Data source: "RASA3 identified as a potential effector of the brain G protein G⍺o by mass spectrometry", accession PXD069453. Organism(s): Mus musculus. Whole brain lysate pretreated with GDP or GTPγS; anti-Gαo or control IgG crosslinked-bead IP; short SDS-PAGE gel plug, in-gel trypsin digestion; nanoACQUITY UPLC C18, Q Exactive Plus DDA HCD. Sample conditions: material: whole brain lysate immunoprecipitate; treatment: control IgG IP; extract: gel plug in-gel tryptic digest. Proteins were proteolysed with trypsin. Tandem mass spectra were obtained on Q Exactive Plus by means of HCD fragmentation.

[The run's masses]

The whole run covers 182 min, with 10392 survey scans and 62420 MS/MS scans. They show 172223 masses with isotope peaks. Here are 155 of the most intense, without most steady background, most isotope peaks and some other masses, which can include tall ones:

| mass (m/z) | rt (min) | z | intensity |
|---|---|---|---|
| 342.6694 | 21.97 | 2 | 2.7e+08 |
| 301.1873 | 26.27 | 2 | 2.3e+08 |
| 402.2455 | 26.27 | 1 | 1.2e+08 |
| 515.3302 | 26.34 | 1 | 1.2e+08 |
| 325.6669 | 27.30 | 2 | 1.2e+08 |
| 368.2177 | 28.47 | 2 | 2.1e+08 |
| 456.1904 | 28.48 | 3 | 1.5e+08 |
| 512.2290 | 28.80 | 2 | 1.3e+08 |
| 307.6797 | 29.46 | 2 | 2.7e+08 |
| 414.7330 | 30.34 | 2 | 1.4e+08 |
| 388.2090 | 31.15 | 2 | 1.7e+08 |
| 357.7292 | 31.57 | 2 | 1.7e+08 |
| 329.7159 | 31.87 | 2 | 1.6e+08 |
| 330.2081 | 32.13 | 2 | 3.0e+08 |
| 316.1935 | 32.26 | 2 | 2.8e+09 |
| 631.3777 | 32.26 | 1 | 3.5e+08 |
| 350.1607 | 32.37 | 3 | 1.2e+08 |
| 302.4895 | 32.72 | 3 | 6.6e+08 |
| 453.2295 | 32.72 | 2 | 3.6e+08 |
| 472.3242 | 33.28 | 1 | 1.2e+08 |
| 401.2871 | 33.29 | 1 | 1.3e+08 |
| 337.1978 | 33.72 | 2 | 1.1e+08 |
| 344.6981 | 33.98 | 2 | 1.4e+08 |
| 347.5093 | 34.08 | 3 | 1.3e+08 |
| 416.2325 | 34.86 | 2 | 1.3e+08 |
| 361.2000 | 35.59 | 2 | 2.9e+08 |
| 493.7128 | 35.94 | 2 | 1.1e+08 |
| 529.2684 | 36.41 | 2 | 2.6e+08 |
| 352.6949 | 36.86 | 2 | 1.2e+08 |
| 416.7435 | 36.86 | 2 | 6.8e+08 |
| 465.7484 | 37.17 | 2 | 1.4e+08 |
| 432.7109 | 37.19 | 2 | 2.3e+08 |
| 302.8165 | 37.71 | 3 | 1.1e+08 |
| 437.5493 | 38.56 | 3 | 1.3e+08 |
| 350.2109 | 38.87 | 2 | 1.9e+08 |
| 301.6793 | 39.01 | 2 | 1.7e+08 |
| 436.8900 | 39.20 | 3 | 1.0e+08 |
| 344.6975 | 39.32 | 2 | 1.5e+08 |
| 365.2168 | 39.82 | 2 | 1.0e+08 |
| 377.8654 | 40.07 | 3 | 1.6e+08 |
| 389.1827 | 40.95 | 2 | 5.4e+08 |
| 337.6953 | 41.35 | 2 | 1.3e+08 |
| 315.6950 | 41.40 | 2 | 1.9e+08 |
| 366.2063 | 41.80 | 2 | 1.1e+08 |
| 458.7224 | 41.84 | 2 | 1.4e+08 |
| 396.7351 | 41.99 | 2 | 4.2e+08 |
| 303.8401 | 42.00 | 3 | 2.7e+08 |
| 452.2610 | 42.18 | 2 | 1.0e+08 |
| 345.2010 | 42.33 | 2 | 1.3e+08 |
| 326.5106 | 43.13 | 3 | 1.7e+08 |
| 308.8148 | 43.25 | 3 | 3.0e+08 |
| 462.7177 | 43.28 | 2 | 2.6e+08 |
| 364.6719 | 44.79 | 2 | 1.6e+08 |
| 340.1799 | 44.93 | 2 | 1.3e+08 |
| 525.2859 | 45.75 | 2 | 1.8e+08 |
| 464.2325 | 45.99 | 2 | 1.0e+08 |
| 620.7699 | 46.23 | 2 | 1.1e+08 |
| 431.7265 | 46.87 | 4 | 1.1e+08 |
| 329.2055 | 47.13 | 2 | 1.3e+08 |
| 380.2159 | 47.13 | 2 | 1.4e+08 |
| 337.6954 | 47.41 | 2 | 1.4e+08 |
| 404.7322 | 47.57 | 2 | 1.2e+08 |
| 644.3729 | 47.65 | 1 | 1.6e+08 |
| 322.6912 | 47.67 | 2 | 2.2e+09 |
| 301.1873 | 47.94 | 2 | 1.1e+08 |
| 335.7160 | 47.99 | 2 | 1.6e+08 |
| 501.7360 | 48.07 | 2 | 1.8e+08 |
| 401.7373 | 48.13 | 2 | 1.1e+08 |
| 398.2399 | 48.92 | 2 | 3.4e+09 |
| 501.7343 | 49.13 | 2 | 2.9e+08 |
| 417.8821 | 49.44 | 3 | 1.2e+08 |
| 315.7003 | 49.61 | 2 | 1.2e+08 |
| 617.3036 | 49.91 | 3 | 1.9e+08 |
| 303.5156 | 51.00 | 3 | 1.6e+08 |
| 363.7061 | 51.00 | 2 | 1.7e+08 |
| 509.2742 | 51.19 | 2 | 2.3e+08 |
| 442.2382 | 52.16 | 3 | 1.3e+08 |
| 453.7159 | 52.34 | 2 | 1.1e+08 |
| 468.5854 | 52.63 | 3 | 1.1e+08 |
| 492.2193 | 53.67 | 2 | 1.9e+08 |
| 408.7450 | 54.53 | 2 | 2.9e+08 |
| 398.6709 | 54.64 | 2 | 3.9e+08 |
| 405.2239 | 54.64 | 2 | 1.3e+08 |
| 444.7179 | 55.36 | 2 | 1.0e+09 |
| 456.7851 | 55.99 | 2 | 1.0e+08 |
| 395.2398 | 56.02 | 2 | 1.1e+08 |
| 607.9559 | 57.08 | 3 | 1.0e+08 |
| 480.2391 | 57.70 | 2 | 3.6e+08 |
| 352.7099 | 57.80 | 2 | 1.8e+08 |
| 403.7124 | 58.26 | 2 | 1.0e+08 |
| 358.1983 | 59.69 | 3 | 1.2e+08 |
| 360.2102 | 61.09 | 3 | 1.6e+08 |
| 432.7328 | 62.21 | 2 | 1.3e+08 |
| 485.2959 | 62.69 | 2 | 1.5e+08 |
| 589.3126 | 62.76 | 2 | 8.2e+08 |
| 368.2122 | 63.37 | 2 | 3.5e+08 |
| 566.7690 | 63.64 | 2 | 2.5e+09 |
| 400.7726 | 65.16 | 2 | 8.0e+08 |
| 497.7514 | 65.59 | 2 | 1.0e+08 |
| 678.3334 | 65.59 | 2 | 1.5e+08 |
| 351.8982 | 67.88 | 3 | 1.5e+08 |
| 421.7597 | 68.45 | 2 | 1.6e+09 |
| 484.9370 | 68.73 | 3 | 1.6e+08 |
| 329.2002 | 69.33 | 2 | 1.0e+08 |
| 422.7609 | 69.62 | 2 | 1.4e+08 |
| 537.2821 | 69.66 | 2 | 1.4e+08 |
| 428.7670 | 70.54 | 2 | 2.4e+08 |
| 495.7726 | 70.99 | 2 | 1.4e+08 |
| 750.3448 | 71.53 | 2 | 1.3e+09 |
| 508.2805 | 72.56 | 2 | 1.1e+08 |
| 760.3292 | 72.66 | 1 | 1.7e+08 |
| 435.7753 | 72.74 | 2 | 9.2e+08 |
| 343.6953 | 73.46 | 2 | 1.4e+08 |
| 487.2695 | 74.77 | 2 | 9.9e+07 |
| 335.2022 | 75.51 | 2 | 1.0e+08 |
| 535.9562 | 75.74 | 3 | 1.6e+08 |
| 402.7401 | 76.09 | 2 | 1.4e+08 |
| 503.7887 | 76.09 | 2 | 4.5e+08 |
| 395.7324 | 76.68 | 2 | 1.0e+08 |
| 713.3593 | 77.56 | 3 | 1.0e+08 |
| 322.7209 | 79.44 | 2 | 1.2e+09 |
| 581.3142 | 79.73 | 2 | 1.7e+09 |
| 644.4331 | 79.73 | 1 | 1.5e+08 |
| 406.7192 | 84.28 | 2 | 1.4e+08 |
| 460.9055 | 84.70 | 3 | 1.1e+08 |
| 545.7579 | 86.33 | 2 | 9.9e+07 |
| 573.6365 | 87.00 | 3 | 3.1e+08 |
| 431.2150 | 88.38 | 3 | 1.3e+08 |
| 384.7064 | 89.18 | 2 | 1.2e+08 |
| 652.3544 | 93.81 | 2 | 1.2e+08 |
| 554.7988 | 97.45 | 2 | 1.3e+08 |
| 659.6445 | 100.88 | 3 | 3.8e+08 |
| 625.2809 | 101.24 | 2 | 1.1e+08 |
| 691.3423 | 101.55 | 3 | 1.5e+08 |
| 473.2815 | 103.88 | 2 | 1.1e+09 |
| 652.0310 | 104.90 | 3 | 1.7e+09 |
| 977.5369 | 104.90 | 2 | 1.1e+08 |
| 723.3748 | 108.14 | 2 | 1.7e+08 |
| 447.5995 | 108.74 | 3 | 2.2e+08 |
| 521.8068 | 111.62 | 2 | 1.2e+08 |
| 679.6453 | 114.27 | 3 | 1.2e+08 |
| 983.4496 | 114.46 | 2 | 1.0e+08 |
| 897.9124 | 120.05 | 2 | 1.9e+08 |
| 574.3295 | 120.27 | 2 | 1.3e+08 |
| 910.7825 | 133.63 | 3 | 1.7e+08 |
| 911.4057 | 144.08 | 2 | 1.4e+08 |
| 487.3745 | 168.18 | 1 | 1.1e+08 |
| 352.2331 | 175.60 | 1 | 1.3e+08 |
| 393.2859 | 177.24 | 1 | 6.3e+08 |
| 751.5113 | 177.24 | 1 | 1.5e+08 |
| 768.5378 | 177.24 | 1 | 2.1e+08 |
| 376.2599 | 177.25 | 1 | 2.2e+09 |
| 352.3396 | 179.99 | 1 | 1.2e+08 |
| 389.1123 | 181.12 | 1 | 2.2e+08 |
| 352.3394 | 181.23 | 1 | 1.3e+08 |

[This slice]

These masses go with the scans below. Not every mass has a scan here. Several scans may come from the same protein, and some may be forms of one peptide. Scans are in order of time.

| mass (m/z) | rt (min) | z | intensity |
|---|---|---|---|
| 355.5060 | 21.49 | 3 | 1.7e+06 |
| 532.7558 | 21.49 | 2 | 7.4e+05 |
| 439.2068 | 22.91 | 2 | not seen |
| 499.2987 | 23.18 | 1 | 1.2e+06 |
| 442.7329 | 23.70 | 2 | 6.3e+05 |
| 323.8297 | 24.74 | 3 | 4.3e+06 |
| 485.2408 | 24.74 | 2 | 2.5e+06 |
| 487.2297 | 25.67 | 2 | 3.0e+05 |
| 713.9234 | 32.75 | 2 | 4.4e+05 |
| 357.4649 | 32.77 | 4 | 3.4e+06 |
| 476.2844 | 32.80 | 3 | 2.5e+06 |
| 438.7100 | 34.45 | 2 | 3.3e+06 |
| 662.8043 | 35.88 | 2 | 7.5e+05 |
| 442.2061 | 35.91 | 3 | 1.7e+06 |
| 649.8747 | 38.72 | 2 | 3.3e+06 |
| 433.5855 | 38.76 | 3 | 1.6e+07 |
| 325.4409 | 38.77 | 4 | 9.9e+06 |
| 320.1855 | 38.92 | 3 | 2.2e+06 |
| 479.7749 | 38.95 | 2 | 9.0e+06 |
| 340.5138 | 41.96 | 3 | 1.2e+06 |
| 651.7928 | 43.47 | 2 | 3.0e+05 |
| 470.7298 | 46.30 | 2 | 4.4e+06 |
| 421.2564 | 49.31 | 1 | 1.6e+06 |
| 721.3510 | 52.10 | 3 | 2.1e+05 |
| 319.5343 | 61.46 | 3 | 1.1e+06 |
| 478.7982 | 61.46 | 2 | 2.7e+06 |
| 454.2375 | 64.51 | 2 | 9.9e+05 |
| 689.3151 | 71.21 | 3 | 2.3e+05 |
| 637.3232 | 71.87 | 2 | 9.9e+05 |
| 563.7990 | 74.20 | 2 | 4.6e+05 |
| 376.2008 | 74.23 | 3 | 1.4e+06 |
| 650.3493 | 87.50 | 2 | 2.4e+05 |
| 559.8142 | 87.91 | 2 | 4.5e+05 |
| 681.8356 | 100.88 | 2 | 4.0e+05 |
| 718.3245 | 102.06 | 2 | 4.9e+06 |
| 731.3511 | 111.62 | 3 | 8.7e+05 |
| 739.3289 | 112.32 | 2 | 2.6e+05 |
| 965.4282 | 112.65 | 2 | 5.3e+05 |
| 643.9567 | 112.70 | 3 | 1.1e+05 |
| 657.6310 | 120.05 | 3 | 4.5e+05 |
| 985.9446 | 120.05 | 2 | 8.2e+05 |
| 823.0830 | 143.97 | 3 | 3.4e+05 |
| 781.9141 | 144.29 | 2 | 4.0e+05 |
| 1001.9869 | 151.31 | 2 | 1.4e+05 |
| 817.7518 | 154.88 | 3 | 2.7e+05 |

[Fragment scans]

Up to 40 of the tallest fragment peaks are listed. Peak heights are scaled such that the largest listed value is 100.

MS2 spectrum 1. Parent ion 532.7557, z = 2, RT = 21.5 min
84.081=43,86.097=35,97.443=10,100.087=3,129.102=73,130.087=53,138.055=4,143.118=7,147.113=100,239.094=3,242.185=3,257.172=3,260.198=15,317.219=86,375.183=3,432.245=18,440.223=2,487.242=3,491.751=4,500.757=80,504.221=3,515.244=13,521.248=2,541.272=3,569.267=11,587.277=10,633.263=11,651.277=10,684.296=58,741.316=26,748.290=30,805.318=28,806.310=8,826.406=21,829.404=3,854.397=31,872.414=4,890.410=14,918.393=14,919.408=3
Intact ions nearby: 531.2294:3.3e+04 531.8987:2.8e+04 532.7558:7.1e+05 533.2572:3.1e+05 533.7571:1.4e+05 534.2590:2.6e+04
Candidate sequences: {"AM[Oxidation]REEN[Deamidated]GLK": "99%"}
Protein: Glutamine synthetase (Glul, P15105)
Assignments: {"imm. K-NH3": 84.081, "imm. L/I": 86.097, "y1-H2O": 129.102, "y1-NH3": 130.087, "y1": 147.113, "y2-H2O": 242.185, "y2": 260.198, "y3": 317.219, "b3": 375.183, "y4": 432.245, "b4-CH4SO": 440.223, "p-CH4SO^2": 500.757, "b4": 504.221, "b5-CH4SO": 569.267, "b5": 633.263, "b6-CH4SO": 684.296, "b7-CH4SO": 741.316, "b6": 748.290, "b7": 805.318, "y7-NH3": 829.404, "b8-CH4SO": 854.397, "b8": 918.393}

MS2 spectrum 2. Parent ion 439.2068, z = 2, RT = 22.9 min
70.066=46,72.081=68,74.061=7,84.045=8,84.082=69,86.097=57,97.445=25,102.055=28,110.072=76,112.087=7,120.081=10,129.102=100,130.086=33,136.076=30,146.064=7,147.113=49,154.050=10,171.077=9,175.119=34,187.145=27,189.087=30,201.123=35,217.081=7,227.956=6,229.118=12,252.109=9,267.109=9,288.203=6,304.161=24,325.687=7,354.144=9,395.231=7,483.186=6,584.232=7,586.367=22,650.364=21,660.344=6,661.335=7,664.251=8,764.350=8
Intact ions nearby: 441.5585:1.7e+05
Candidate sequences: {"SEHETFK": "95%"}
Protein: Signal-induced proliferation-associated 1-like protein 2 (Sipa1l2, Q80TE4)
Assignments: {"imm. T": 74.061, "imm. E-H2O": 84.045, "imm. K-NH3": 84.082, "imm. E": 102.055, "imm. H": 110.072, "imm. F": 120.081, "y1-H2O": 129.102, "y1-NH3": 130.086, "y1": 147.113, "a2": 189.087, "b2": 217.081, "b3": 354.144, "y3": 395.231, "b4": 483.186, "b5": 584.232, "y5": 661.335}

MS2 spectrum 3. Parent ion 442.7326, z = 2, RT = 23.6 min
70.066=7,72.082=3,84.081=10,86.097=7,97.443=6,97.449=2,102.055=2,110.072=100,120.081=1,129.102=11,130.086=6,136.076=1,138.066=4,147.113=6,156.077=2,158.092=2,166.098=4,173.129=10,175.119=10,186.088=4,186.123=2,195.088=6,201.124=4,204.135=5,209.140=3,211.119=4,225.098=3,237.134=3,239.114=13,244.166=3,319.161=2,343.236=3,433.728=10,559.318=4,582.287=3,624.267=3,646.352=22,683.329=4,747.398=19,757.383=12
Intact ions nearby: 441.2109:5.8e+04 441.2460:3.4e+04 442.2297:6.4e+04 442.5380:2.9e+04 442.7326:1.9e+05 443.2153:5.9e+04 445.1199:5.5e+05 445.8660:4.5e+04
Candidate sequences: {"HTSAALER": "99%"}
Protein: Phosphatase and actin regulator 1 (Phactr1, Q2M3X8)
Assignments: {"imm. L/I": 86.097, "imm. E": 102.055, "imm. H": 110.072, "y1-NH3": 158.092, "y1": 175.119, "a2": 211.119, "b2": 239.114, "p-H2O^2": 433.728, "y5": 559.318, "y6": 646.352, "y7": 747.398}

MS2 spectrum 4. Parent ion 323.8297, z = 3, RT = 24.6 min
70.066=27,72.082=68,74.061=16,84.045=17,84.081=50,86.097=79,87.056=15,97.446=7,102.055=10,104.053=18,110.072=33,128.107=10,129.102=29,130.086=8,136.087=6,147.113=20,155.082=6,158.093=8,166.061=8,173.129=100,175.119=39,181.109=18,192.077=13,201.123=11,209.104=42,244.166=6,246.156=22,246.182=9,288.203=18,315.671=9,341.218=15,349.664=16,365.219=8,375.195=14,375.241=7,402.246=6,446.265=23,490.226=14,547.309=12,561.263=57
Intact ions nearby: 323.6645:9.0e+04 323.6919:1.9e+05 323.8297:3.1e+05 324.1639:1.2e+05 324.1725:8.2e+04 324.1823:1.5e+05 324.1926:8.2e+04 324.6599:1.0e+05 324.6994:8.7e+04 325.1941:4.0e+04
Candidate sequences: {"SLAHADEAR": "99%"}
Protein: Unconventional myosin-XVIIIa (Myo18a, Q9JMH9)
Assignments: {"imm. E-H2O": 84.045, "imm. L/I": 86.097, "imm. E": 102.055, "imm. H": 110.072, "y1-NH3": 158.093, "a2": 173.129, "y1": 175.119, "internal AH-CO": 181.109, "b2": 201.123, "internal AH": 209.104, "a3": 244.166, "y2": 246.156, "y6^2": 349.664, "y3": 375.195, "y4": 490.226, "y5": 561.263}

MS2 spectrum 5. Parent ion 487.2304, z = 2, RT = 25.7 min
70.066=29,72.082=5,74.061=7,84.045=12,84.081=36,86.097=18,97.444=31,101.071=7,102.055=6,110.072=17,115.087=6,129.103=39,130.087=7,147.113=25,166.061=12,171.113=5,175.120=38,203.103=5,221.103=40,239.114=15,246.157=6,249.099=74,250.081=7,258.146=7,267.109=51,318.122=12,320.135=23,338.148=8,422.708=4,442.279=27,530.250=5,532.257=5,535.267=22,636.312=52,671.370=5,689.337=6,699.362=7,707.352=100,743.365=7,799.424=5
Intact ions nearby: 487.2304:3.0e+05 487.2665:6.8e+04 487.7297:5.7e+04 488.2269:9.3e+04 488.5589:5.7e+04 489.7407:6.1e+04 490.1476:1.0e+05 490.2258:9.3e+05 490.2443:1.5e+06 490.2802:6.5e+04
Candidate sequences: {"EHATSLC[Carbamidomethyl]R": "99%"}
Protein: COMM domain-containing protein 4 (Commd4, Q9CQ02)
Assignments: {"imm. T": 74.061, "imm. E-H2O": 84.045, "imm. L/I": 86.097, "a1": 102.055, "imm. H": 110.072, "y1": 175.120, "a2": 239.114, "b2-H2O": 249.099, "b2": 267.109, "y2-NH3": 318.122, "b3-H2O": 320.135, "b3": 338.148, "y7^2": 422.708, "y4": 535.267, "y5": 636.312, "y6-H2O": 689.337, "y6": 707.352}

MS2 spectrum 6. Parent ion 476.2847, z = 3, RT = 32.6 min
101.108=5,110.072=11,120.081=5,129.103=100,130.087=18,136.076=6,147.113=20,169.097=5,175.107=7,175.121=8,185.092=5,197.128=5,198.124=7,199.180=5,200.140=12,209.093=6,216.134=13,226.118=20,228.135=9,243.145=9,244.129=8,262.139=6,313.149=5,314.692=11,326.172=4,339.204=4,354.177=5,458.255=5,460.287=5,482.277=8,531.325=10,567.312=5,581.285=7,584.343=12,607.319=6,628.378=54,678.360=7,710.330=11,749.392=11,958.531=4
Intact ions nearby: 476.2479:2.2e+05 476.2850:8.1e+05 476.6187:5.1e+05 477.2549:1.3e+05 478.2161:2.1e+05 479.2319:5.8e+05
Candidate sequences: {"KNILDSKPAANKK": "99%"}
Protein: Coronin-1C (Coro1c, Q9WUM4)
Assignments: {"a1": 101.108, "y1-H2O": 129.103, "y1-NH3": 130.087, "y1": 147.113, "b2-NH3": 226.118, "b2": 243.145, "y6^2": 314.692, "b3-NH3": 339.204, "internal PAAN": 354.177, "y4": 460.287, "y5": 531.325, "b5-NH3": 567.312, "b5": 584.343, "y6": 628.378, "y9": 958.531}

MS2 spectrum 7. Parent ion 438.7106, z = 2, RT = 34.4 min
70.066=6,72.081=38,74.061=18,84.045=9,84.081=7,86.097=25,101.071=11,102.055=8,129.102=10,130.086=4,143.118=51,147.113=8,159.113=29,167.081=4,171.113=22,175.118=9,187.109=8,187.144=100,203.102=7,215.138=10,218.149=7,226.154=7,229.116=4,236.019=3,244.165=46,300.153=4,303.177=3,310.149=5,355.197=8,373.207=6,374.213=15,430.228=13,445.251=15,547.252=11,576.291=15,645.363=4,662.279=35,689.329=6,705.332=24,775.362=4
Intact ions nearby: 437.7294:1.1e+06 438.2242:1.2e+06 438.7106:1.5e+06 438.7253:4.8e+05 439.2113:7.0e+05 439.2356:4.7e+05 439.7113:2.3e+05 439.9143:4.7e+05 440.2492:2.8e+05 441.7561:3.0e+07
Candidate sequences: {"TLDC[Propionamide]EPK": "90%"}
Protein: Glutamine synthetase (Glul, P15105)
Assignments: {"imm. P": 70.066, "a1": 74.061, "imm. E-H2O": 84.045, "imm. K-NH3": 84.081, "imm. L/I": 86.097, "imm. E": 102.055, "y1-H2O": 129.102, "y1-NH3": 130.086, "y1": 147.113, "a2": 187.144, "b2": 215.138, "y2-H2O": 226.154, "internal LD": 229.116, "y2": 244.165, "y3-H2O": 355.197, "y3": 373.207, "y4": 547.252, "y5": 662.279, "y6": 775.362}

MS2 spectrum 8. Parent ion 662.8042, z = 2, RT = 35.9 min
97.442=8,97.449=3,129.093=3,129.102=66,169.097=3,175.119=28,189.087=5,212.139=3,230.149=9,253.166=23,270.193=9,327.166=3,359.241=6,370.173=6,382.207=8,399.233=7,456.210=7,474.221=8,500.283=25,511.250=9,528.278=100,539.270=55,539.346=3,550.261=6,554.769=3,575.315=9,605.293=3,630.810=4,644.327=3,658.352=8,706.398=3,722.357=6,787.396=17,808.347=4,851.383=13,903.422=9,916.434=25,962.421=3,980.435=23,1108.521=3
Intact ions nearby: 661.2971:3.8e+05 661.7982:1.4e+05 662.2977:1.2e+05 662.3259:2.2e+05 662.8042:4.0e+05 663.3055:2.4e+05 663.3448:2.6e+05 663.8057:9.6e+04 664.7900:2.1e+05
Candidate sequences: {"DTKEEM[Oxidation]SELAR": "99%"}
Protein: Unconventional myosin-XVIIIa (Myo18a, Q9JMH9)
Assignments: {"y1": 175.119, "a2": 189.087, "b3-H2O": 327.166, "y3": 359.241, "b4-H2O": 456.210, "b4": 474.221, "y9^2": 554.769, "y5": 575.315, "y10^2": 605.293, "p-CH4SO^2": 630.810, "y6-CH4SO": 658.352, "y6": 722.357, "y7-CH4SO": 787.396, "y7": 851.383, "y8-CH4SO": 916.434, "y8-H2O": 962.421, "y8": 980.435, "y9": 1108.521}

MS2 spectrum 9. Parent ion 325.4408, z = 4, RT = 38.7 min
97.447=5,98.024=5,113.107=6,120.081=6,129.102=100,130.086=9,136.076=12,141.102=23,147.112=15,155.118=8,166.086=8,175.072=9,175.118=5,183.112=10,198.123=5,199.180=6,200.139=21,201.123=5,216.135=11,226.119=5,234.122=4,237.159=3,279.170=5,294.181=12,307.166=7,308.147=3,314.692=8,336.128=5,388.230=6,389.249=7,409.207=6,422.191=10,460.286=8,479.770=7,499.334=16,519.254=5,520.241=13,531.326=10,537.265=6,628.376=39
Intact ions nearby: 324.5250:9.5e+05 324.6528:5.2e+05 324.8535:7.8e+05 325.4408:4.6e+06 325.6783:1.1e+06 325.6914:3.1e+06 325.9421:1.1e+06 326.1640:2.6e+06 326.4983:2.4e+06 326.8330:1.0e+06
Compared with scan 6, the neutral mass is about 128.10 Da lighter. Shared peaks include that scan's y1, y4, y5, y6 and y6^2.
Candidate sequences: {"NILDSKPAANKK": "99%"}
Protein: Coronin-1C (Coro1c, Q9WUM4)
Assignments: {"y1-H2O": 129.102, "y1-NH3": 130.086, "y1": 147.112, "a2": 200.139, "y6^2": 314.692, "y3": 389.249, "y4": 460.286, "y9^2": 479.770, "y5": 531.326, "y6": 628.376}

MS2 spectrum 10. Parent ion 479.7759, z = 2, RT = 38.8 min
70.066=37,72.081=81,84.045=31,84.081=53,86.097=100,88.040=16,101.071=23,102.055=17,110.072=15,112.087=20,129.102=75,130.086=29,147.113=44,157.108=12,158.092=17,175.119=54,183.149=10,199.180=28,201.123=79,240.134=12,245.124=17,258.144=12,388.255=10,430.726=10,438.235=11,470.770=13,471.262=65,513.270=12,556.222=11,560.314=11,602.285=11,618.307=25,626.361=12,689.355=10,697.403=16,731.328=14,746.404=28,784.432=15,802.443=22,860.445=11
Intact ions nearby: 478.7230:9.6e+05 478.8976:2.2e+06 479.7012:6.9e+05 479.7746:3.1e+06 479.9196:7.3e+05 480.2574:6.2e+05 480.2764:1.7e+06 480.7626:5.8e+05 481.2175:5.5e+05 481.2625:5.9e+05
Candidate sequences: {"RLENLASR": "99%"}
Protein: Unconventional myosin-XVIIIa (Myo18a, Q9JMH9)
Assignments: {"imm. E-H2O": 84.045, "imm. L/I": 86.097, "imm. E": 102.055, "imm. R-NH3": 112.087, "y1-H2O": 157.108, "y1-NH3": 158.092, "y1": 175.119, "y2-NH3": 245.124, "p-H2O^2": 470.770, "p-NH3^2": 471.262, "b4": 513.270, "y5": 560.314, "b5": 626.361, "y6": 689.355, "b6": 697.403, "b7": 784.432, "y7": 802.443}

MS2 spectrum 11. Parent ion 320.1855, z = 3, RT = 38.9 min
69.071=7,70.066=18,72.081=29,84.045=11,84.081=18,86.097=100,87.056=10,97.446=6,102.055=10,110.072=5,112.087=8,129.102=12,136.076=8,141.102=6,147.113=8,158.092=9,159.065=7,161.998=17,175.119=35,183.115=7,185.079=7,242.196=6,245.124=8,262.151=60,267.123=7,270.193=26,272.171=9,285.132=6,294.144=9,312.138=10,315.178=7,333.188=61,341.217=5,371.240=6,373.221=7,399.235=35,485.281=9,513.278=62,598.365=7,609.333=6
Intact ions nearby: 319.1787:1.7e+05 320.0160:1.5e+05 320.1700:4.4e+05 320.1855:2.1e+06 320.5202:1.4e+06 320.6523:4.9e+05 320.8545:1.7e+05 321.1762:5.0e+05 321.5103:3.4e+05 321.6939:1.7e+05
Candidate sequences: {"RLENLASR": "99%"}
Protein: Unconventional myosin-XVIIIa (Myo18a, Q9JMH9)
Assignments: {"imm. E-H2O": 84.045, "imm. L/I": 86.097, "imm. N": 87.056, "imm. E": 102.055, "imm. R-NH3": 112.087, "y1-NH3": 158.092, "y1": 175.119, "a2": 242.196, "y2-NH3": 245.124, "y2": 262.151, "b2": 270.193, "y3-H2O": 315.178, "y3": 333.188, "a3": 371.240, "b3": 399.235, "a4": 485.281, "b4": 513.278, "b5-NH3": 609.333}

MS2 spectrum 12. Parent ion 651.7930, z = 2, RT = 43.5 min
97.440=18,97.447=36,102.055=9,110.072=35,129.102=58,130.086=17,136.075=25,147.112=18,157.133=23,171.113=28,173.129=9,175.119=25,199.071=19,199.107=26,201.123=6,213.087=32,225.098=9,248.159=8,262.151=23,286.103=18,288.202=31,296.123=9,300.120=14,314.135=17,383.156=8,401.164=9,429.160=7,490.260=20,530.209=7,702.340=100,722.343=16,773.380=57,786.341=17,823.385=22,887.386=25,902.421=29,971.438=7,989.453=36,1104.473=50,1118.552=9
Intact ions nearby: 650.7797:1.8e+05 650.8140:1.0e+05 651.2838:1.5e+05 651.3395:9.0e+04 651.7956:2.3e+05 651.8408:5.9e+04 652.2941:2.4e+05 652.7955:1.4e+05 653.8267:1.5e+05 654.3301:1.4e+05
Candidate sequences: {"TPDSEAPDVESR": "99%"}
Protein: Protein phosphatase 1 regulatory subunit 21 (Ppp1r21, Q3TDD9)
Assignments: {"imm. E": 102.055, "a2": 171.113, "y1": 175.119, "b2": 199.107, "internal PD": 213.087, "y2": 262.151, "b3-H2O": 296.123, "internal PDS": 300.120, "b3": 314.135, "b4-H2O": 383.156, "b4": 401.164, "internal PDSE": 429.160, "y4": 490.260, "b5": 530.209, "y6": 702.340, "y7": 773.380, "y8": 902.421, "y9-H2O": 971.438, "y9": 989.453, "y10": 1104.473}

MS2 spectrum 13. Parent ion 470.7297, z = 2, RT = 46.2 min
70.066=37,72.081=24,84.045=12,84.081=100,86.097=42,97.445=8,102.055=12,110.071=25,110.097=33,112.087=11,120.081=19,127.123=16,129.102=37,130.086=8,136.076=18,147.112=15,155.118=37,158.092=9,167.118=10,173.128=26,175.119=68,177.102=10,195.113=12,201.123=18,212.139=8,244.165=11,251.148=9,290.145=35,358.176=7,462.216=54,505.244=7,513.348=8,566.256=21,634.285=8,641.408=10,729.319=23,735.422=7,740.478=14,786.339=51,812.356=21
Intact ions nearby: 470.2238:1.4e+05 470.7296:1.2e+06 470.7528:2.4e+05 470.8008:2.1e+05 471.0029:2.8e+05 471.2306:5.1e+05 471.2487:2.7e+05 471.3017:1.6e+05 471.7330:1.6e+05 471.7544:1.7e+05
Candidate sequences: {"[Delta:H(2)C(2)]-KGYFEDR": "90%"}
Protein: Glutamine synthetase (Glul, P15105)
Assignments: {"imm. E-H2O": 84.045, "imm. K-NH3": 84.081, "imm. E": 102.055, "imm. R-NH3": 112.087, "imm. F": 120.081, "a1": 127.123, "imm. Y": 136.076, "b1": 155.118, "y1-NH3": 158.092, "y1": 175.119, "b2-NH3": 195.113, "b2": 212.139, "y2": 290.145, "b3-NH3": 358.176, "p-NH3^2": 462.216, "b4-NH3": 505.244, "y4": 566.256, "b5-NH3": 634.285, "y5": 729.319, "y6": 786.339}

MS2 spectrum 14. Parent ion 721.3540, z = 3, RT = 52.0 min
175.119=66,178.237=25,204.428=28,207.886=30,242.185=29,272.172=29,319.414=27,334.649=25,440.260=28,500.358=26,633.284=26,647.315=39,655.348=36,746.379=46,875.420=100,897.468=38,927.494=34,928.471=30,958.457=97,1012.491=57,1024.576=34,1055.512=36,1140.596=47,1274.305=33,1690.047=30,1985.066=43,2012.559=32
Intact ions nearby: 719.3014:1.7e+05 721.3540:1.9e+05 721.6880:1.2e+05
Candidate sequences: {"RLQQELEDKM[Oxidation]EVEQQSR": "99%"}
Protein: Unconventional myosin-XVIIIa (Myo18a, Q9JMH9)
Assignments: {"y1": 175.119, "y10^2": 633.284, "y5": 647.315, "b5": 655.348, "y6": 746.379, "y7": 875.420, "b7": 897.468, "y8-CH4SO": 958.457, "b8": 1012.491, "b9": 1140.596}

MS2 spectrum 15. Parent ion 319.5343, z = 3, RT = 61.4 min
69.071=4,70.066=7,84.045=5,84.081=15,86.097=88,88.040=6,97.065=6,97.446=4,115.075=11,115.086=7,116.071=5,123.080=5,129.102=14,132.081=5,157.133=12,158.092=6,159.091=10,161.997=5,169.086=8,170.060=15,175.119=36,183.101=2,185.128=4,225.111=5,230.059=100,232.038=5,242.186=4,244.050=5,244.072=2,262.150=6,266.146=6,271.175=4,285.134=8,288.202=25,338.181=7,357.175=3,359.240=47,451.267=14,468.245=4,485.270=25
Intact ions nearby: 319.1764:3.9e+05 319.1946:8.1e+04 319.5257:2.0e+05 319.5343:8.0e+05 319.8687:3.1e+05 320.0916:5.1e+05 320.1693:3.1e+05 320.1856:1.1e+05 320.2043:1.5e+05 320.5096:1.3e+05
Candidate sequences: {"KIQDLAIR": "99%"}
Protein: Unconventional myosin-XVIIIa (Myo18a, Q9JMH9)
Assignments: {"imm. Q-NH3": 84.045, "imm. K-NH3": 84.081, "imm. L/I": 86.097, "imm. D": 88.040, "internal LA-CO": 157.133, "y1-NH3": 158.092, "y1": 175.119, "internal LA": 185.128, "b2": 242.186, "y2-NH3": 271.175, "y2": 288.202, "internal IQD": 357.175, "y3": 359.240, "b4-NH3": 468.245, "b4": 485.270}

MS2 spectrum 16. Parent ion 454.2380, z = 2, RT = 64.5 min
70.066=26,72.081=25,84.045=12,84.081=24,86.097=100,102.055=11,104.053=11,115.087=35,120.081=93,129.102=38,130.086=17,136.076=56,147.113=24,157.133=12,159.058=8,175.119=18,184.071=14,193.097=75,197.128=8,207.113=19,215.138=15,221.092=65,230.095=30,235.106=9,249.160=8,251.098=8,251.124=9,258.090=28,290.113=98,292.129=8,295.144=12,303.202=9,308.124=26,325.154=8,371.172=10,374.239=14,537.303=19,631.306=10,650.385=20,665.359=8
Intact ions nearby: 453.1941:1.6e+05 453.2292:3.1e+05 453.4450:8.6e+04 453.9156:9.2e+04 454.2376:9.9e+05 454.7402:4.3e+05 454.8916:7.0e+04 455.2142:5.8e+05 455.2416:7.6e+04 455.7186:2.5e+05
Candidate sequences: {"[Delta:H(2)C(2)]-AC[Carbamidomethyl]LYAGVK": "90%"}
Protein: Glutamine synthetase (Glul, P15105)
Assignments: {"a1": 70.066, "imm. V": 72.081, "imm. K-NH3": 84.081, "imm. L/I": 86.097, "y1-H2O": 129.102, "y1-NH3": 130.086, "imm. Y": 136.076, "y1": 147.113, "a2": 230.095, "b2": 258.090, "internal YAG": 292.129, "y3": 303.202, "b3": 371.172, "y4": 374.239, "y5": 537.303, "y6": 650.385}

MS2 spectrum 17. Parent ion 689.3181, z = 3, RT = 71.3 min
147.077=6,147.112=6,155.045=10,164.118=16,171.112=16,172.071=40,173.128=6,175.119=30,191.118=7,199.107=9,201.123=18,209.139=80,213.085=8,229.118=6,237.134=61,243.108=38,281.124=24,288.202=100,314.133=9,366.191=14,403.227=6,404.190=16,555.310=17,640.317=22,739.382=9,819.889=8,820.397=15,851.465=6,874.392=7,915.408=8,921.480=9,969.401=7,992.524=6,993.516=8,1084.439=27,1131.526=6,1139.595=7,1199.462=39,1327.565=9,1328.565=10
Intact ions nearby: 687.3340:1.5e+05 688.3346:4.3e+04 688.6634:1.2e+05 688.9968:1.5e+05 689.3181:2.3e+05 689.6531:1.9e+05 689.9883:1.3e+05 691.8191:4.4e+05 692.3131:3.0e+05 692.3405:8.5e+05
Candidate sequences: {"HVFGQAVKN[Deamidated]DQC[Carbamidomethyl]YDDIR": "99%"}
Protein: Coronin-1C (Coro1c, Q9WUM4)
Assignments: {"internal AV": 171.112, "y1": 175.119, "internal DI-CO": 201.123, "a2": 209.139, "internal DI": 229.118, "b2": 237.134, "y2": 288.202, "b3-H2O": 366.191, "y3": 403.227, "internal FGQA": 404.190, "b6": 640.317, "b7": 739.382, "y15^2": 915.408, "y7": 969.401, "y8": 1084.439, "y9": 1199.462, "y10": 1327.565, "y10 13C": 1328.565}

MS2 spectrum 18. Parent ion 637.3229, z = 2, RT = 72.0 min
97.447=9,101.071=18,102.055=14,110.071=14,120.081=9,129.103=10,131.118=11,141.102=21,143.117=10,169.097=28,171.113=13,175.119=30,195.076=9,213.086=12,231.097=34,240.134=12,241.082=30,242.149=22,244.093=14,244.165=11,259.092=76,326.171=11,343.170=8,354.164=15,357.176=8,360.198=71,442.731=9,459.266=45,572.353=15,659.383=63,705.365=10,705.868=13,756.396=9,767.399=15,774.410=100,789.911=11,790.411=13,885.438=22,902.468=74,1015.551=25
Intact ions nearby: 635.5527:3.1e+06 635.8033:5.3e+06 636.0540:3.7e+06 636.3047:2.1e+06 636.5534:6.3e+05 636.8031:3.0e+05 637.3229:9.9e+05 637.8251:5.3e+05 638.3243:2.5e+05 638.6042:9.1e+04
Candidate sequences: {"EEIQDSLVGQR": "99%"}
Protein: Serine/threonine-protein kinase MARK2 (Mark2, Q05512)
Assignments: {"imm. Q": 101.071, "a1": 102.055, "y1": 175.119, "a2": 231.097, "b2-H2O": 241.082, "internal IQ": 242.149, "internal QD": 244.093, "b2": 259.092, "y3-NH3": 343.170, "b3-H2O": 354.164, "internal IQD": 357.176, "y3": 360.198, "y8-H2O^2": 442.731, "y4": 459.266, "y5": 572.353, "y6": 659.383, "y7-H2O": 756.396, "y7": 774.410, "y8-NH3": 885.438, "y8": 902.468, "y9": 1015.551}

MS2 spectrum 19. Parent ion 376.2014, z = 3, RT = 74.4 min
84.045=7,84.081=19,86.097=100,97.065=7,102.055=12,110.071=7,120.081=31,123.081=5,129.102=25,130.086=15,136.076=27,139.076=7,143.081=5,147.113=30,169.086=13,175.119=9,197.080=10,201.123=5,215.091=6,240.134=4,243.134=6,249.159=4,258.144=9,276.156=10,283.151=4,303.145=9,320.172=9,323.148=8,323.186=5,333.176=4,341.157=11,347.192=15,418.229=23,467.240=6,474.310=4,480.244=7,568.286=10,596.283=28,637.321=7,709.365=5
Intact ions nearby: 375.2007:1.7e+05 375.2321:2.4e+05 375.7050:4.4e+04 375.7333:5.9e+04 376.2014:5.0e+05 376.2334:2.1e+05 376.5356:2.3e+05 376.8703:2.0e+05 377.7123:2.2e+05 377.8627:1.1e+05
Candidate sequences: {"YRFEIAAEK": "99%"}
Protein: Phytanoyl-CoA hydroxylase-interacting protein-like (Phyhipl, Q8BGT8)
Assignments: {"imm. E-H2O": 84.045, "imm. K-NH3": 84.081, "imm. L/I": 86.097, "imm. E": 102.055, "imm. F": 120.081, "y1-H2O": 129.102, "y1-NH3": 130.086, "imm. Y": 136.076, "internal AA": 143.081, "y1": 147.113, "internal EI": 243.134, "y2-H2O": 258.144, "y2": 276.156, "b2-NH3": 303.145, "b2": 320.172, "y3": 347.192, "y4": 418.229, "b3": 467.240, "a4": 568.286, "b4": 596.283, "b5": 709.365}

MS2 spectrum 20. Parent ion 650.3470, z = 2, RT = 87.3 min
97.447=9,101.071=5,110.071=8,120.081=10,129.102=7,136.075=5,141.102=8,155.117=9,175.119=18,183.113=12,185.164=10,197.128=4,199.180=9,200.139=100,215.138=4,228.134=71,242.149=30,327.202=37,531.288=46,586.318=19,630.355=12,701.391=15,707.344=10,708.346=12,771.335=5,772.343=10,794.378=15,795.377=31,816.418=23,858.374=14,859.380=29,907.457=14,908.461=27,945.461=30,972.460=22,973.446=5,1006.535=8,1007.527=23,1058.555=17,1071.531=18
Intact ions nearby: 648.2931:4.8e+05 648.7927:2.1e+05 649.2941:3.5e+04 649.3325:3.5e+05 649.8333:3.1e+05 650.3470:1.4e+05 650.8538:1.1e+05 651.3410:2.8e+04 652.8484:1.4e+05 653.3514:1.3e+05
Candidate sequences: {"GAILEDAVPSTAR": "99%"}
Protein: Signal-induced proliferation-associated 1-like protein 2 (Sipa1l2, Q80TE4)
Assignments: {"a2": 101.071, "y1": 175.119, "b3": 242.149, "y5": 531.288, "y11^2": 586.318, "y6": 630.355, "y7": 701.391, "y8": 816.418, "y9": 945.461, "y10": 1058.555}

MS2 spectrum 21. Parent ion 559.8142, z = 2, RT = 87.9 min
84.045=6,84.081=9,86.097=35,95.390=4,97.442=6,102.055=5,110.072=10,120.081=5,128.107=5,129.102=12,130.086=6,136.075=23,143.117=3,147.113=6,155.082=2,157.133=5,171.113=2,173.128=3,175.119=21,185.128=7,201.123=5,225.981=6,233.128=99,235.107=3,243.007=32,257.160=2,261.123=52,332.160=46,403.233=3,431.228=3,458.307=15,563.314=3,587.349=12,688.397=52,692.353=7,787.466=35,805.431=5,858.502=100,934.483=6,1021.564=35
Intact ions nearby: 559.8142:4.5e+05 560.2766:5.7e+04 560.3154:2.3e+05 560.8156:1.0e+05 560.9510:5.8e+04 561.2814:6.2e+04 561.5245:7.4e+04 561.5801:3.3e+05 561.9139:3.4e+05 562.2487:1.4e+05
Candidate sequences: {"PYAVTEAIVR": "99%"}
Protein: Glutamine synthetase (Glul, P15105)
Assignments: {"imm. E-H2O": 84.045, "imm. L/I": 86.097, "imm. E": 102.055, "imm. Y": 136.075, "internal AV-CO": 143.117, "internal AI-CO": 157.133, "internal AV": 171.113, "internal VT-CO": 173.128, "y1": 175.119, "internal AI": 185.128, "internal VT": 201.123, "a2": 233.128, "internal YA": 235.107, "y2-NH3": 257.160, "b2": 261.123, "b3": 332.160, "a4": 403.233, "b4": 431.228, "y4": 458.307, "y5": 587.349, "y6": 688.397, "y7": 787.466, "y8": 858.502, "y9": 1021.564}

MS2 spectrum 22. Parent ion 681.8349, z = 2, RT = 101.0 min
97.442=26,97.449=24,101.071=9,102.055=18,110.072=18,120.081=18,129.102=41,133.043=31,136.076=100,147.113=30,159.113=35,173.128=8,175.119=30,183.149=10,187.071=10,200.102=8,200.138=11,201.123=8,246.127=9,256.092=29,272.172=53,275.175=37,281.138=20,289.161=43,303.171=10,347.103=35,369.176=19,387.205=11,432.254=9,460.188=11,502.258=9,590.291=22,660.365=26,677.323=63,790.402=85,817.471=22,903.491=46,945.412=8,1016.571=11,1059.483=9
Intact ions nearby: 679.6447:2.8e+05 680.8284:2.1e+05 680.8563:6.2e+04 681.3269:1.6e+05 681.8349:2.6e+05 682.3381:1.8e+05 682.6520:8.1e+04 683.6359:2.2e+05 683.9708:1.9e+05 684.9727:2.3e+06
Candidate sequences: {"GEC[Carbamidomethyl]LLLSSVDNR": "99%"}
Protein: Signal-induced proliferation-associated 1-like protein 2 (Sipa1l2, Q80TE4)
Assignments: {"imm. E": 102.055, "imm. C(cam)": 133.043, "y1": 175.119, "b2": 187.071, "y2": 289.161, "b3": 347.103, "internal C[Carbamidomethyl]LL": 387.205, "b4": 460.188, "y5": 590.291, "y6": 677.323, "y7": 790.402, "y8": 903.491, "y9": 1016.571}

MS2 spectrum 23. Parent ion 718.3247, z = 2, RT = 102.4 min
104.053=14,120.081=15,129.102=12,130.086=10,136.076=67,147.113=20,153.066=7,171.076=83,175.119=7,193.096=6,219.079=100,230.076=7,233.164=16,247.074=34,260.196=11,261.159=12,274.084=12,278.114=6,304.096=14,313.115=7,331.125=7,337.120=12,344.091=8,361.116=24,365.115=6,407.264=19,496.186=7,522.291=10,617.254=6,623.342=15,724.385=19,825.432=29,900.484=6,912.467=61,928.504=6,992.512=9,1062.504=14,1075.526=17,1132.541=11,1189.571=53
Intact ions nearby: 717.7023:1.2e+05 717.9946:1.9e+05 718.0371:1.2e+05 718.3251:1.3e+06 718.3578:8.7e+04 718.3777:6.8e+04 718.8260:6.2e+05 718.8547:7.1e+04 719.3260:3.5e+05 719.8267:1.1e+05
Candidate sequences: {"DMGGYSTTTDFIK": "99%"}
Protein: Isocitrate dehydrogenase [NAD] subunit, mitochondrial (Idh3b, Q91VA7)
Assignments: {"imm. M": 104.053, "imm. F": 120.081, "y1-H2O": 129.102, "y1-NH3": 130.086, "imm. Y": 136.076, "y1": 147.113, "a2": 219.079, "internal FI-CO": 233.164, "b2": 247.074, "y2": 260.196, "internal FI": 261.159, "internal GGY": 278.114, "b3": 304.096, "b4": 361.116, "y3": 407.264, "y4": 522.291, "y5": 623.342, "y6": 724.385, "y7": 825.432, "y8": 912.467, "y9": 1075.526, "y10": 1132.541, "y11": 1189.571}

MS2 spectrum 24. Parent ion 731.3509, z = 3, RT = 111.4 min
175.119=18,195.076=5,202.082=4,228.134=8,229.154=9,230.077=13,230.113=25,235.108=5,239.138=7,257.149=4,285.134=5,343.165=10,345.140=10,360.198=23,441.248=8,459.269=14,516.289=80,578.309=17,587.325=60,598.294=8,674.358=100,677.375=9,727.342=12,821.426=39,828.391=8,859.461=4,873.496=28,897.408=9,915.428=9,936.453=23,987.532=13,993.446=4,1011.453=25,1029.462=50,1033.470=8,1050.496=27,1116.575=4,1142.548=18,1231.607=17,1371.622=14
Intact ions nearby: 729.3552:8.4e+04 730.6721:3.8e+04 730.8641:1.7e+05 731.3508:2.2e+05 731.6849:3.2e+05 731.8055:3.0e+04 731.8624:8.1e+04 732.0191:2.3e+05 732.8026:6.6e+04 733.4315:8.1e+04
Candidate sequences: {"[Acetyl]-LTGFHETSNINDFSAGVANR": "90%"}
Protein: Glutamine synthetase (Glul, P15105)
Assignments: {"y1": 175.119, "internal SN": 202.082, "internal NI": 228.134, "a2": 229.154, "internal ND": 230.077, "internal FS": 235.108, "b2-H2O": 239.138, "b2": 257.149, "internal FH": 285.134, "y3": 360.198, "y4": 459.269, "y5": 516.289, "y6": 587.325, "b5": 598.294, "y7": 674.358, "b6": 727.342, "y8": 821.426, "b7": 828.391, "b8-H2O": 897.408, "b8": 915.428, "y9": 936.453, "b9-H2O": 1011.453, "b9": 1029.462, "y10-NH3": 1033.470, "y10": 1050.496, "b10": 1142.548, "b12": 1371.622}

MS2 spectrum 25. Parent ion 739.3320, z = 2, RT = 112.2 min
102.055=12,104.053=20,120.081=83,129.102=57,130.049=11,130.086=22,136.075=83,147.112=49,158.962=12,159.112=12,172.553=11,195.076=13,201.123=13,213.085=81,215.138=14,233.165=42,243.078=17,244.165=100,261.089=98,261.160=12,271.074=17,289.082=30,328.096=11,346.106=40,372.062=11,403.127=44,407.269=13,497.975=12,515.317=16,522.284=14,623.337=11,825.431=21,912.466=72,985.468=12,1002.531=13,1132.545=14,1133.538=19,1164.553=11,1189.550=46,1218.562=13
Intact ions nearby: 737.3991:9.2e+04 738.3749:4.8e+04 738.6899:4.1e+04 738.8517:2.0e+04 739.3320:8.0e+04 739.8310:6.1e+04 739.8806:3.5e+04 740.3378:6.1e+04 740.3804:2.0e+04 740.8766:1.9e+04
Relative to scan 23, the neutral mass is about 42.01 Da heavier. Shared peaks include that scan's y1, y3, y4, y5, y7, y8, y10 and y11. Moved by the same mass: that scan's b2 to 289.082, b3 to 346.106, b4 to 403.127.
Candidate sequences: {"[Acetyl]-DMGGYSTTTDFIK": "85%"}
Protein: Isocitrate dehydrogenase [NAD] subunit, mitochondrial (Idh3b, Q91VA7)
Assignments: {"imm. M": 104.053, "imm. F": 120.081, "y1-H2O": 129.102, "a1": 130.049, "y1-NH3": 130.086, "imm. Y": 136.075, "y1": 147.112, "internal FI-CO": 233.165, "a2": 261.089, "internal FI": 261.160, "b2-H2O": 271.074, "b2": 289.082, "b3-H2O": 328.096, "b3": 346.106, "b4": 403.127, "y3": 407.269, "y4": 522.284, "y5": 623.337, "y7": 825.431, "y8": 912.466, "y10": 1132.545, "y11": 1189.550}

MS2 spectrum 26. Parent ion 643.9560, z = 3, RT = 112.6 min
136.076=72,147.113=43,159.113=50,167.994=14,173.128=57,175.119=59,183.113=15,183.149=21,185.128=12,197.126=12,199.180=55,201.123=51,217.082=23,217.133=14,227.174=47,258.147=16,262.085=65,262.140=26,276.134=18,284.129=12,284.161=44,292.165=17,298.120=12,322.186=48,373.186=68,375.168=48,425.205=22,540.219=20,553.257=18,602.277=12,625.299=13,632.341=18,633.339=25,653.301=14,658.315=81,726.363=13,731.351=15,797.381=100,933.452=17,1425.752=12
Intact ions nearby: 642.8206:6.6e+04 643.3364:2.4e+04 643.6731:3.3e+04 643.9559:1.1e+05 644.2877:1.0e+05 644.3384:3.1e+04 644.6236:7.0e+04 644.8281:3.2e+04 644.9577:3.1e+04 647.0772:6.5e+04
Candidate sequences: {"TC[Carbamidomethyl]LLNETGDEPFQYKN[Deamidated]": "90%"}
Protein: Glutamine synthetase (Glul, P15105)
Assignments: {"imm. Y": 136.076, "b2": 262.085, "y2": 262.140, "internal PFQ": 373.186, "b3": 375.168, "y3": 425.205, "y4": 553.257, "b6": 731.351, "y6": 797.381}

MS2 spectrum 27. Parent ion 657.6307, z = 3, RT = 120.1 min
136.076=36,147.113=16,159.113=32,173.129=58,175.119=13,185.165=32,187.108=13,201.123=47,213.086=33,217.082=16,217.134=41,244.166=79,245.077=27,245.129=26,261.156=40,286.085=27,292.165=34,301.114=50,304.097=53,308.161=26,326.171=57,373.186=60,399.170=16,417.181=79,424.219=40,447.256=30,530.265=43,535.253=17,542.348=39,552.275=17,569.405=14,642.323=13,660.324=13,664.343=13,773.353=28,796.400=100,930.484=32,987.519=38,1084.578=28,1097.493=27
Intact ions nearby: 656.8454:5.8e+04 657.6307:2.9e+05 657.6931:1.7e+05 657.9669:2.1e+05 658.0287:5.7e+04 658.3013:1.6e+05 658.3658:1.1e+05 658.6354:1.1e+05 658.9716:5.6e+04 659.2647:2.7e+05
Candidate sequences: {"[Acetyl]-TC[Carbamidomethyl]LLNETGDEPFQYKN": "90%"}
Protein: Glutamine synthetase (Glul, P15105)
Assignments: {"imm. Y": 136.076, "y2": 261.156, "b2-H2O": 286.085, "b2": 304.097, "internal PFQ": 373.186, "b3-H2O": 399.170, "b3": 417.181, "y3": 424.219, "b4": 530.265, "y4-NH3": 535.253, "y4": 552.275, "internal PFQYK": 664.343, "b6": 773.353, "y6": 796.400, "y9": 1097.493}

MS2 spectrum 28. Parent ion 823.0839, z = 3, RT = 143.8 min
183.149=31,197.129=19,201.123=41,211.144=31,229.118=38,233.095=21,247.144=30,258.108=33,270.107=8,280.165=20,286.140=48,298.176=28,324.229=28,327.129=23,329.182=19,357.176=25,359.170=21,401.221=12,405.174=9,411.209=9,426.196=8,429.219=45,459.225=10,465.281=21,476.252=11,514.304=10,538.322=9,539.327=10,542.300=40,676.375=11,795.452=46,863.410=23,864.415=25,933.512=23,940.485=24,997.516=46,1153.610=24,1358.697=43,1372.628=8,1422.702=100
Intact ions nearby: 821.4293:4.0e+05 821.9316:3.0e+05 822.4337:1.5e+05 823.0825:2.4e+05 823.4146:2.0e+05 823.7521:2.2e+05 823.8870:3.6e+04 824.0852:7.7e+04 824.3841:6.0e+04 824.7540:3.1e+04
Candidate sequences: {"VEGAFPVTMLPGDGVGPELM[Oxidation]HAVK": "90%"}
Protein: Isocitrate dehydrogenase [NAD] subunit, mitochondrial (Idh3b, Q91VA7)
Assignments: {"a2": 201.123, "b2": 229.118, "internal EGA": 258.108, "internal PGD": 270.107, "internal PVT-H2O": 280.165, "b3": 286.140, "internal PVT": 298.176, "internal PGDG": 327.129, "a4": 329.182, "b4": 357.176, "internal EGAF": 405.174, "internal PGDGV": 426.196, "internal PVTM": 429.219, "internal PVTML": 542.300, "y9-CH4SO": 933.512, "y8": 940.485, "y9": 997.516, "y11": 1153.610, "y14-CH4SO": 1358.697, "y14": 1422.702}

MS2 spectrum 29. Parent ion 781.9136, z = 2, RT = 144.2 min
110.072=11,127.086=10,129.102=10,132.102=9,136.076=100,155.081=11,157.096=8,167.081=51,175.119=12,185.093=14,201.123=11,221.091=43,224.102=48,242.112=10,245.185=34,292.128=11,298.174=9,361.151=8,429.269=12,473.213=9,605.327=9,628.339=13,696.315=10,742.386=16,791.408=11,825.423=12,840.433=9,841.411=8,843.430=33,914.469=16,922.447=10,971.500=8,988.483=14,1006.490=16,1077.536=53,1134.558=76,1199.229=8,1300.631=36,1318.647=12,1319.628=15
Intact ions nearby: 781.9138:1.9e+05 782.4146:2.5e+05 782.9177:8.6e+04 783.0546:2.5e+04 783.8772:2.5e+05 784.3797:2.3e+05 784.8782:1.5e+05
Candidate sequences: {"YGASLLHTYAGPSLL": "99%"}
Protein: Unconventional myosin-XVIIIa (Myo18a, Q9JMH9)
Assignments: {"imm. H": 110.072, "internal GP-CO": 127.086, "y1": 132.102, "imm. Y": 136.076, "internal GP": 155.081, "internal PS-CO": 157.096, "internal PS-H2O": 167.081, "internal PS": 185.093, "internal SL": 201.123, "b2": 221.091, "internal GPS-H2O": 224.102, "internal GPS": 242.112, "y2": 245.185, "b3": 292.128, "internal PSL": 298.174, "b4-H2O": 361.151, "y4": 429.269, "internal HTYA": 473.213, "b6": 605.327, "b7": 742.386, "b8-H2O": 825.423, "b8": 843.430, "b9-H2O": 988.483, "b9": 1006.490, "b10": 1077.536, "b11": 1134.558, "b13-H2O": 1300.631, "b13": 1318.647}

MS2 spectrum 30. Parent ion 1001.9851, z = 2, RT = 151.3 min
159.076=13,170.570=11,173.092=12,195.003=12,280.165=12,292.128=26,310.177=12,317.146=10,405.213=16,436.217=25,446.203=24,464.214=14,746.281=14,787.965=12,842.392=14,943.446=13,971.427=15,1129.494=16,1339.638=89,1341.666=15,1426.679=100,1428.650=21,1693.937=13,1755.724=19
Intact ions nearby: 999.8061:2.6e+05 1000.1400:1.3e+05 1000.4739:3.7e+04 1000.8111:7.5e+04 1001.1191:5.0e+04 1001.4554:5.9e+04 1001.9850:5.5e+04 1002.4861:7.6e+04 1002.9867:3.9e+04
Candidate sequences: {"TASGFISPLSAEC[Carbamidomethyl]MLQYK": "99%"}
Protein: Protein phosphatase 1 regulatory subunit 21 (Ppp1r21, Q3TDD9)
Assignments: {"internal AS": 159.076, "b2": 173.092, "internal QY": 292.128, "y2": 310.177, "b4": 317.146, "internal LQY": 405.213, "a5": 436.217, "b5-H2O": 446.203, "b5": 464.214, "y6": 842.392, "y7": 971.427, "y9": 1129.494, "y11": 1339.638, "y12": 1426.679}

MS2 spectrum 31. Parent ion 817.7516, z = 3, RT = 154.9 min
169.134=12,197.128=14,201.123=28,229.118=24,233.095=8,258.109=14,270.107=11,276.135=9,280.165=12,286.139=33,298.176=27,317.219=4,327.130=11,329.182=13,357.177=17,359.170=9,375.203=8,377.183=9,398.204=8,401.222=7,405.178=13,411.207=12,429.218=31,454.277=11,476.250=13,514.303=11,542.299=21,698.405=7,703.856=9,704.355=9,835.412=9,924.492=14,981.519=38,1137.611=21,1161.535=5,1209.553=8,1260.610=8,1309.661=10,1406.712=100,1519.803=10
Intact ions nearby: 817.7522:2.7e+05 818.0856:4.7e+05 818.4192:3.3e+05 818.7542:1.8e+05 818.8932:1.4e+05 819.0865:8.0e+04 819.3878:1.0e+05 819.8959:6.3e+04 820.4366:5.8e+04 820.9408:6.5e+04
Compared with scan 28, this peptide measures about 16.00 Da lighter. Recurring here: that scan's b2, b3 and b4. Shifted by that mass: scan 28's y8 to 924.492, y9 to 981.519, y11 to 1137.611, y14 to 1406.712.
Candidate sequences: {"VEGAFPVTMLPGDGVGPELMHAVK": "99%"}
Protein: Isocitrate dehydrogenase [NAD] subunit, mitochondrial (Idh3b, Q91VA7)
Assignments: {"internal PV-CO": 169.134, "internal PV": 197.128, "a2": 201.123, "b2": 229.118, "internal TM": 233.095, "internal EGA": 258.109, "internal PGD": 270.107, "internal GAF": 276.135, "internal PVT-H2O": 280.165, "b3": 286.139, "internal PVT": 298.176, "y3": 317.219, "internal PGDG": 327.130, "a4": 329.182, "b4": 357.177, "internal EGAF": 405.178, "internal PVTM": 429.218, "y4": 454.277, "internal PVTML": 542.299, "y6": 698.405, "y14^2": 703.856, "y14^2 13C": 704.355, "y8": 924.492, "y9": 981.519, "y11": 1137.611, "y13": 1309.661, "y14": 1406.712, "y15": 1519.803}

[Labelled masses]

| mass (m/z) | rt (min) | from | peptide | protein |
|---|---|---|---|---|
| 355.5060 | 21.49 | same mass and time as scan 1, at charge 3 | AM[Oxidation]REEN[Deamidated]GLK | Glul |
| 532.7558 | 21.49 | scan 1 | AM[Oxidation]REEN[Deamidated]GLK | Glul |
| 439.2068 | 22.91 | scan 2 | SEHETFK | Sipa1l2 |
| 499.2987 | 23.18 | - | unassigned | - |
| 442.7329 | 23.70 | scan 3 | HTSAALER | Phactr1 |
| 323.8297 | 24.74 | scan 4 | SLAHADEAR | Myo18a |
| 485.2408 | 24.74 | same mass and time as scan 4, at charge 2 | SLAHADEAR | Myo18a |
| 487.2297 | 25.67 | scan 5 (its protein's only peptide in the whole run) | EHATSLC[Carbamidomethyl]R | Commd4 (rests on one peptide) |
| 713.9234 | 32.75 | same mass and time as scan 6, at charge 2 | KNILDSKPAANKK | Coro1c |
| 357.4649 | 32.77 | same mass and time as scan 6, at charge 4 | KNILDSKPAANKK | Coro1c |
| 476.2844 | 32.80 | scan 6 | KNILDSKPAANKK | Coro1c |
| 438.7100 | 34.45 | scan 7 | TLDC[Propionamide]EPK | Glul |
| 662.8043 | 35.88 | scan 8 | DTKEEM[Oxidation]SELAR | Myo18a |
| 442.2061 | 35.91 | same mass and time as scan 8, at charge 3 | DTKEEM[Oxidation]SELAR | Myo18a |
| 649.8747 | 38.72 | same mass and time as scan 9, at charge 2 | NILDSKPAANKK | Coro1c |
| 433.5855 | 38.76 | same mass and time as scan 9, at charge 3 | NILDSKPAANKK | Coro1c |
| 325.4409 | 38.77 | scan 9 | NILDSKPAANKK | Coro1c |
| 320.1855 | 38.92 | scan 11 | RLENLASR | Myo18a |
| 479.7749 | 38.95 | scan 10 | RLENLASR | Myo18a |
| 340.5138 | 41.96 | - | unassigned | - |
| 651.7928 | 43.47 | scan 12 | TPDSEAPDVESR | Ppp1r21 |
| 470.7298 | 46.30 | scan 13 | [Delta:H(2)C(2)]-KGYFEDR | Glul |
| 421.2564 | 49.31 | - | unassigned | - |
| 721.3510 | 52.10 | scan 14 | RLQQELEDKM[Oxidation]EVEQQSR | Myo18a |
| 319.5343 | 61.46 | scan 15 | KIQDLAIR | Myo18a |
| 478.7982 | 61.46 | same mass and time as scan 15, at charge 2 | KIQDLAIR | Myo18a |
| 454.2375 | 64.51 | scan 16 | [Delta:H(2)C(2)]-AC[Carbamidomethyl]LYAGVK | Glul |
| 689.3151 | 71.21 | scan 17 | HVFGQAVKN[Deamidated]DQC[Carbamidomethyl]YDDIR | Coro1c |
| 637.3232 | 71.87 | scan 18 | EEIQDSLVGQR | Mark2 |
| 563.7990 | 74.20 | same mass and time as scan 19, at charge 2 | YRFEIAAEK | Phyhipl |
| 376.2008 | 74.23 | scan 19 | YRFEIAAEK | Phyhipl |
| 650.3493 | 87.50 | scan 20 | GAILEDAVPSTAR | Sipa1l2 |
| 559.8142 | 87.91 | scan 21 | PYAVTEAIVR | Glul |
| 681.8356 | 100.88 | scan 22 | GEC[Carbamidomethyl]LLLSSVDNR | Sipa1l2 |
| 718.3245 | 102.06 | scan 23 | DMGGYSTTTDFIK | Idh3b |
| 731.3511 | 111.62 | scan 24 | [Acetyl]-LTGFHETSNINDFSAGVANR | Glul |
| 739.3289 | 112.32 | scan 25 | [Acetyl]-DMGGYSTTTDFIK | Idh3b |
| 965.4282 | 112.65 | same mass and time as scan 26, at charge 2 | TC[Carbamidomethyl]LLNETGDEPFQYKN[Deamidated] | Glul |
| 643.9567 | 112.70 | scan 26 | TC[Carbamidomethyl]LLNETGDEPFQYKN[Deamidated] | Glul |
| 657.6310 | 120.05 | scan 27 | [Acetyl]-TC[Carbamidomethyl]LLNETGDEPFQYKN | Glul |
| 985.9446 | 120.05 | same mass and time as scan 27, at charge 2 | [Acetyl]-TC[Carbamidomethyl]LLNETGDEPFQYKN | Glul |
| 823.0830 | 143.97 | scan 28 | VEGAFPVTMLPGDGVGPELM[Oxidation]HAVK | Idh3b |
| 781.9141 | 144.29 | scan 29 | YGASLLHTYAGPSLL | Myo18a |
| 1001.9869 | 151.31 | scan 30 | TASGFISPLSAEC[Carbamidomethyl]MLQYK | Ppp1r21 |
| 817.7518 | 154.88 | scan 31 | VEGAFPVTMLPGDGVGPELMHAVK | Idh3b |

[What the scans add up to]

- Scans 1, 7, 13, 16, 21, 24, 26 and 27: 7 peptides of Glutamine synthetase (Glul, P15105). These scans cover residues 46-52, 182-189, 260-268, 300-319, 334-340 and 348-373 of its 373 residues.
- Scans 2, 20 and 22: 3 peptides of Signal-induced proliferation-associated 1-like protein 2 (Sipa1l2, Q80TE4). These scans cover residues 301-307, 546-558 and 918-929 of its 1722 residues.
- Scans 4, 8, 10, 11, 14, 15 and 29: 6 peptides of Unconventional myosin-XVIIIa (Myo18a, Q9JMH9). These scans cover residues 429-443, 865-873, 1208-1215, 1384-1400, 1836-1843 and 1878-1888 of its 2050 residues.
- Scans 6, 9 and 17: 3 peptides of Coronin-1C (Coro1c, Q9WUM4). These scans cover residues 12-28 and 407-419 of its 474 residues.
- Scans 12 and 30: 2 peptides of Protein phosphatase 1 regulatory subunit 21 (Ppp1r21, Q3TDD9). These scans cover residues 504-521 and 652-663 of its 780 residues.
- Scans 23, 25, 28 and 31: 2 peptides of Isocitrate dehydrogenase [NAD] subunit, mitochondrial (Idh3b, Q91VA7). These scans cover residues 44-67 and 361-373 of its 384 residues.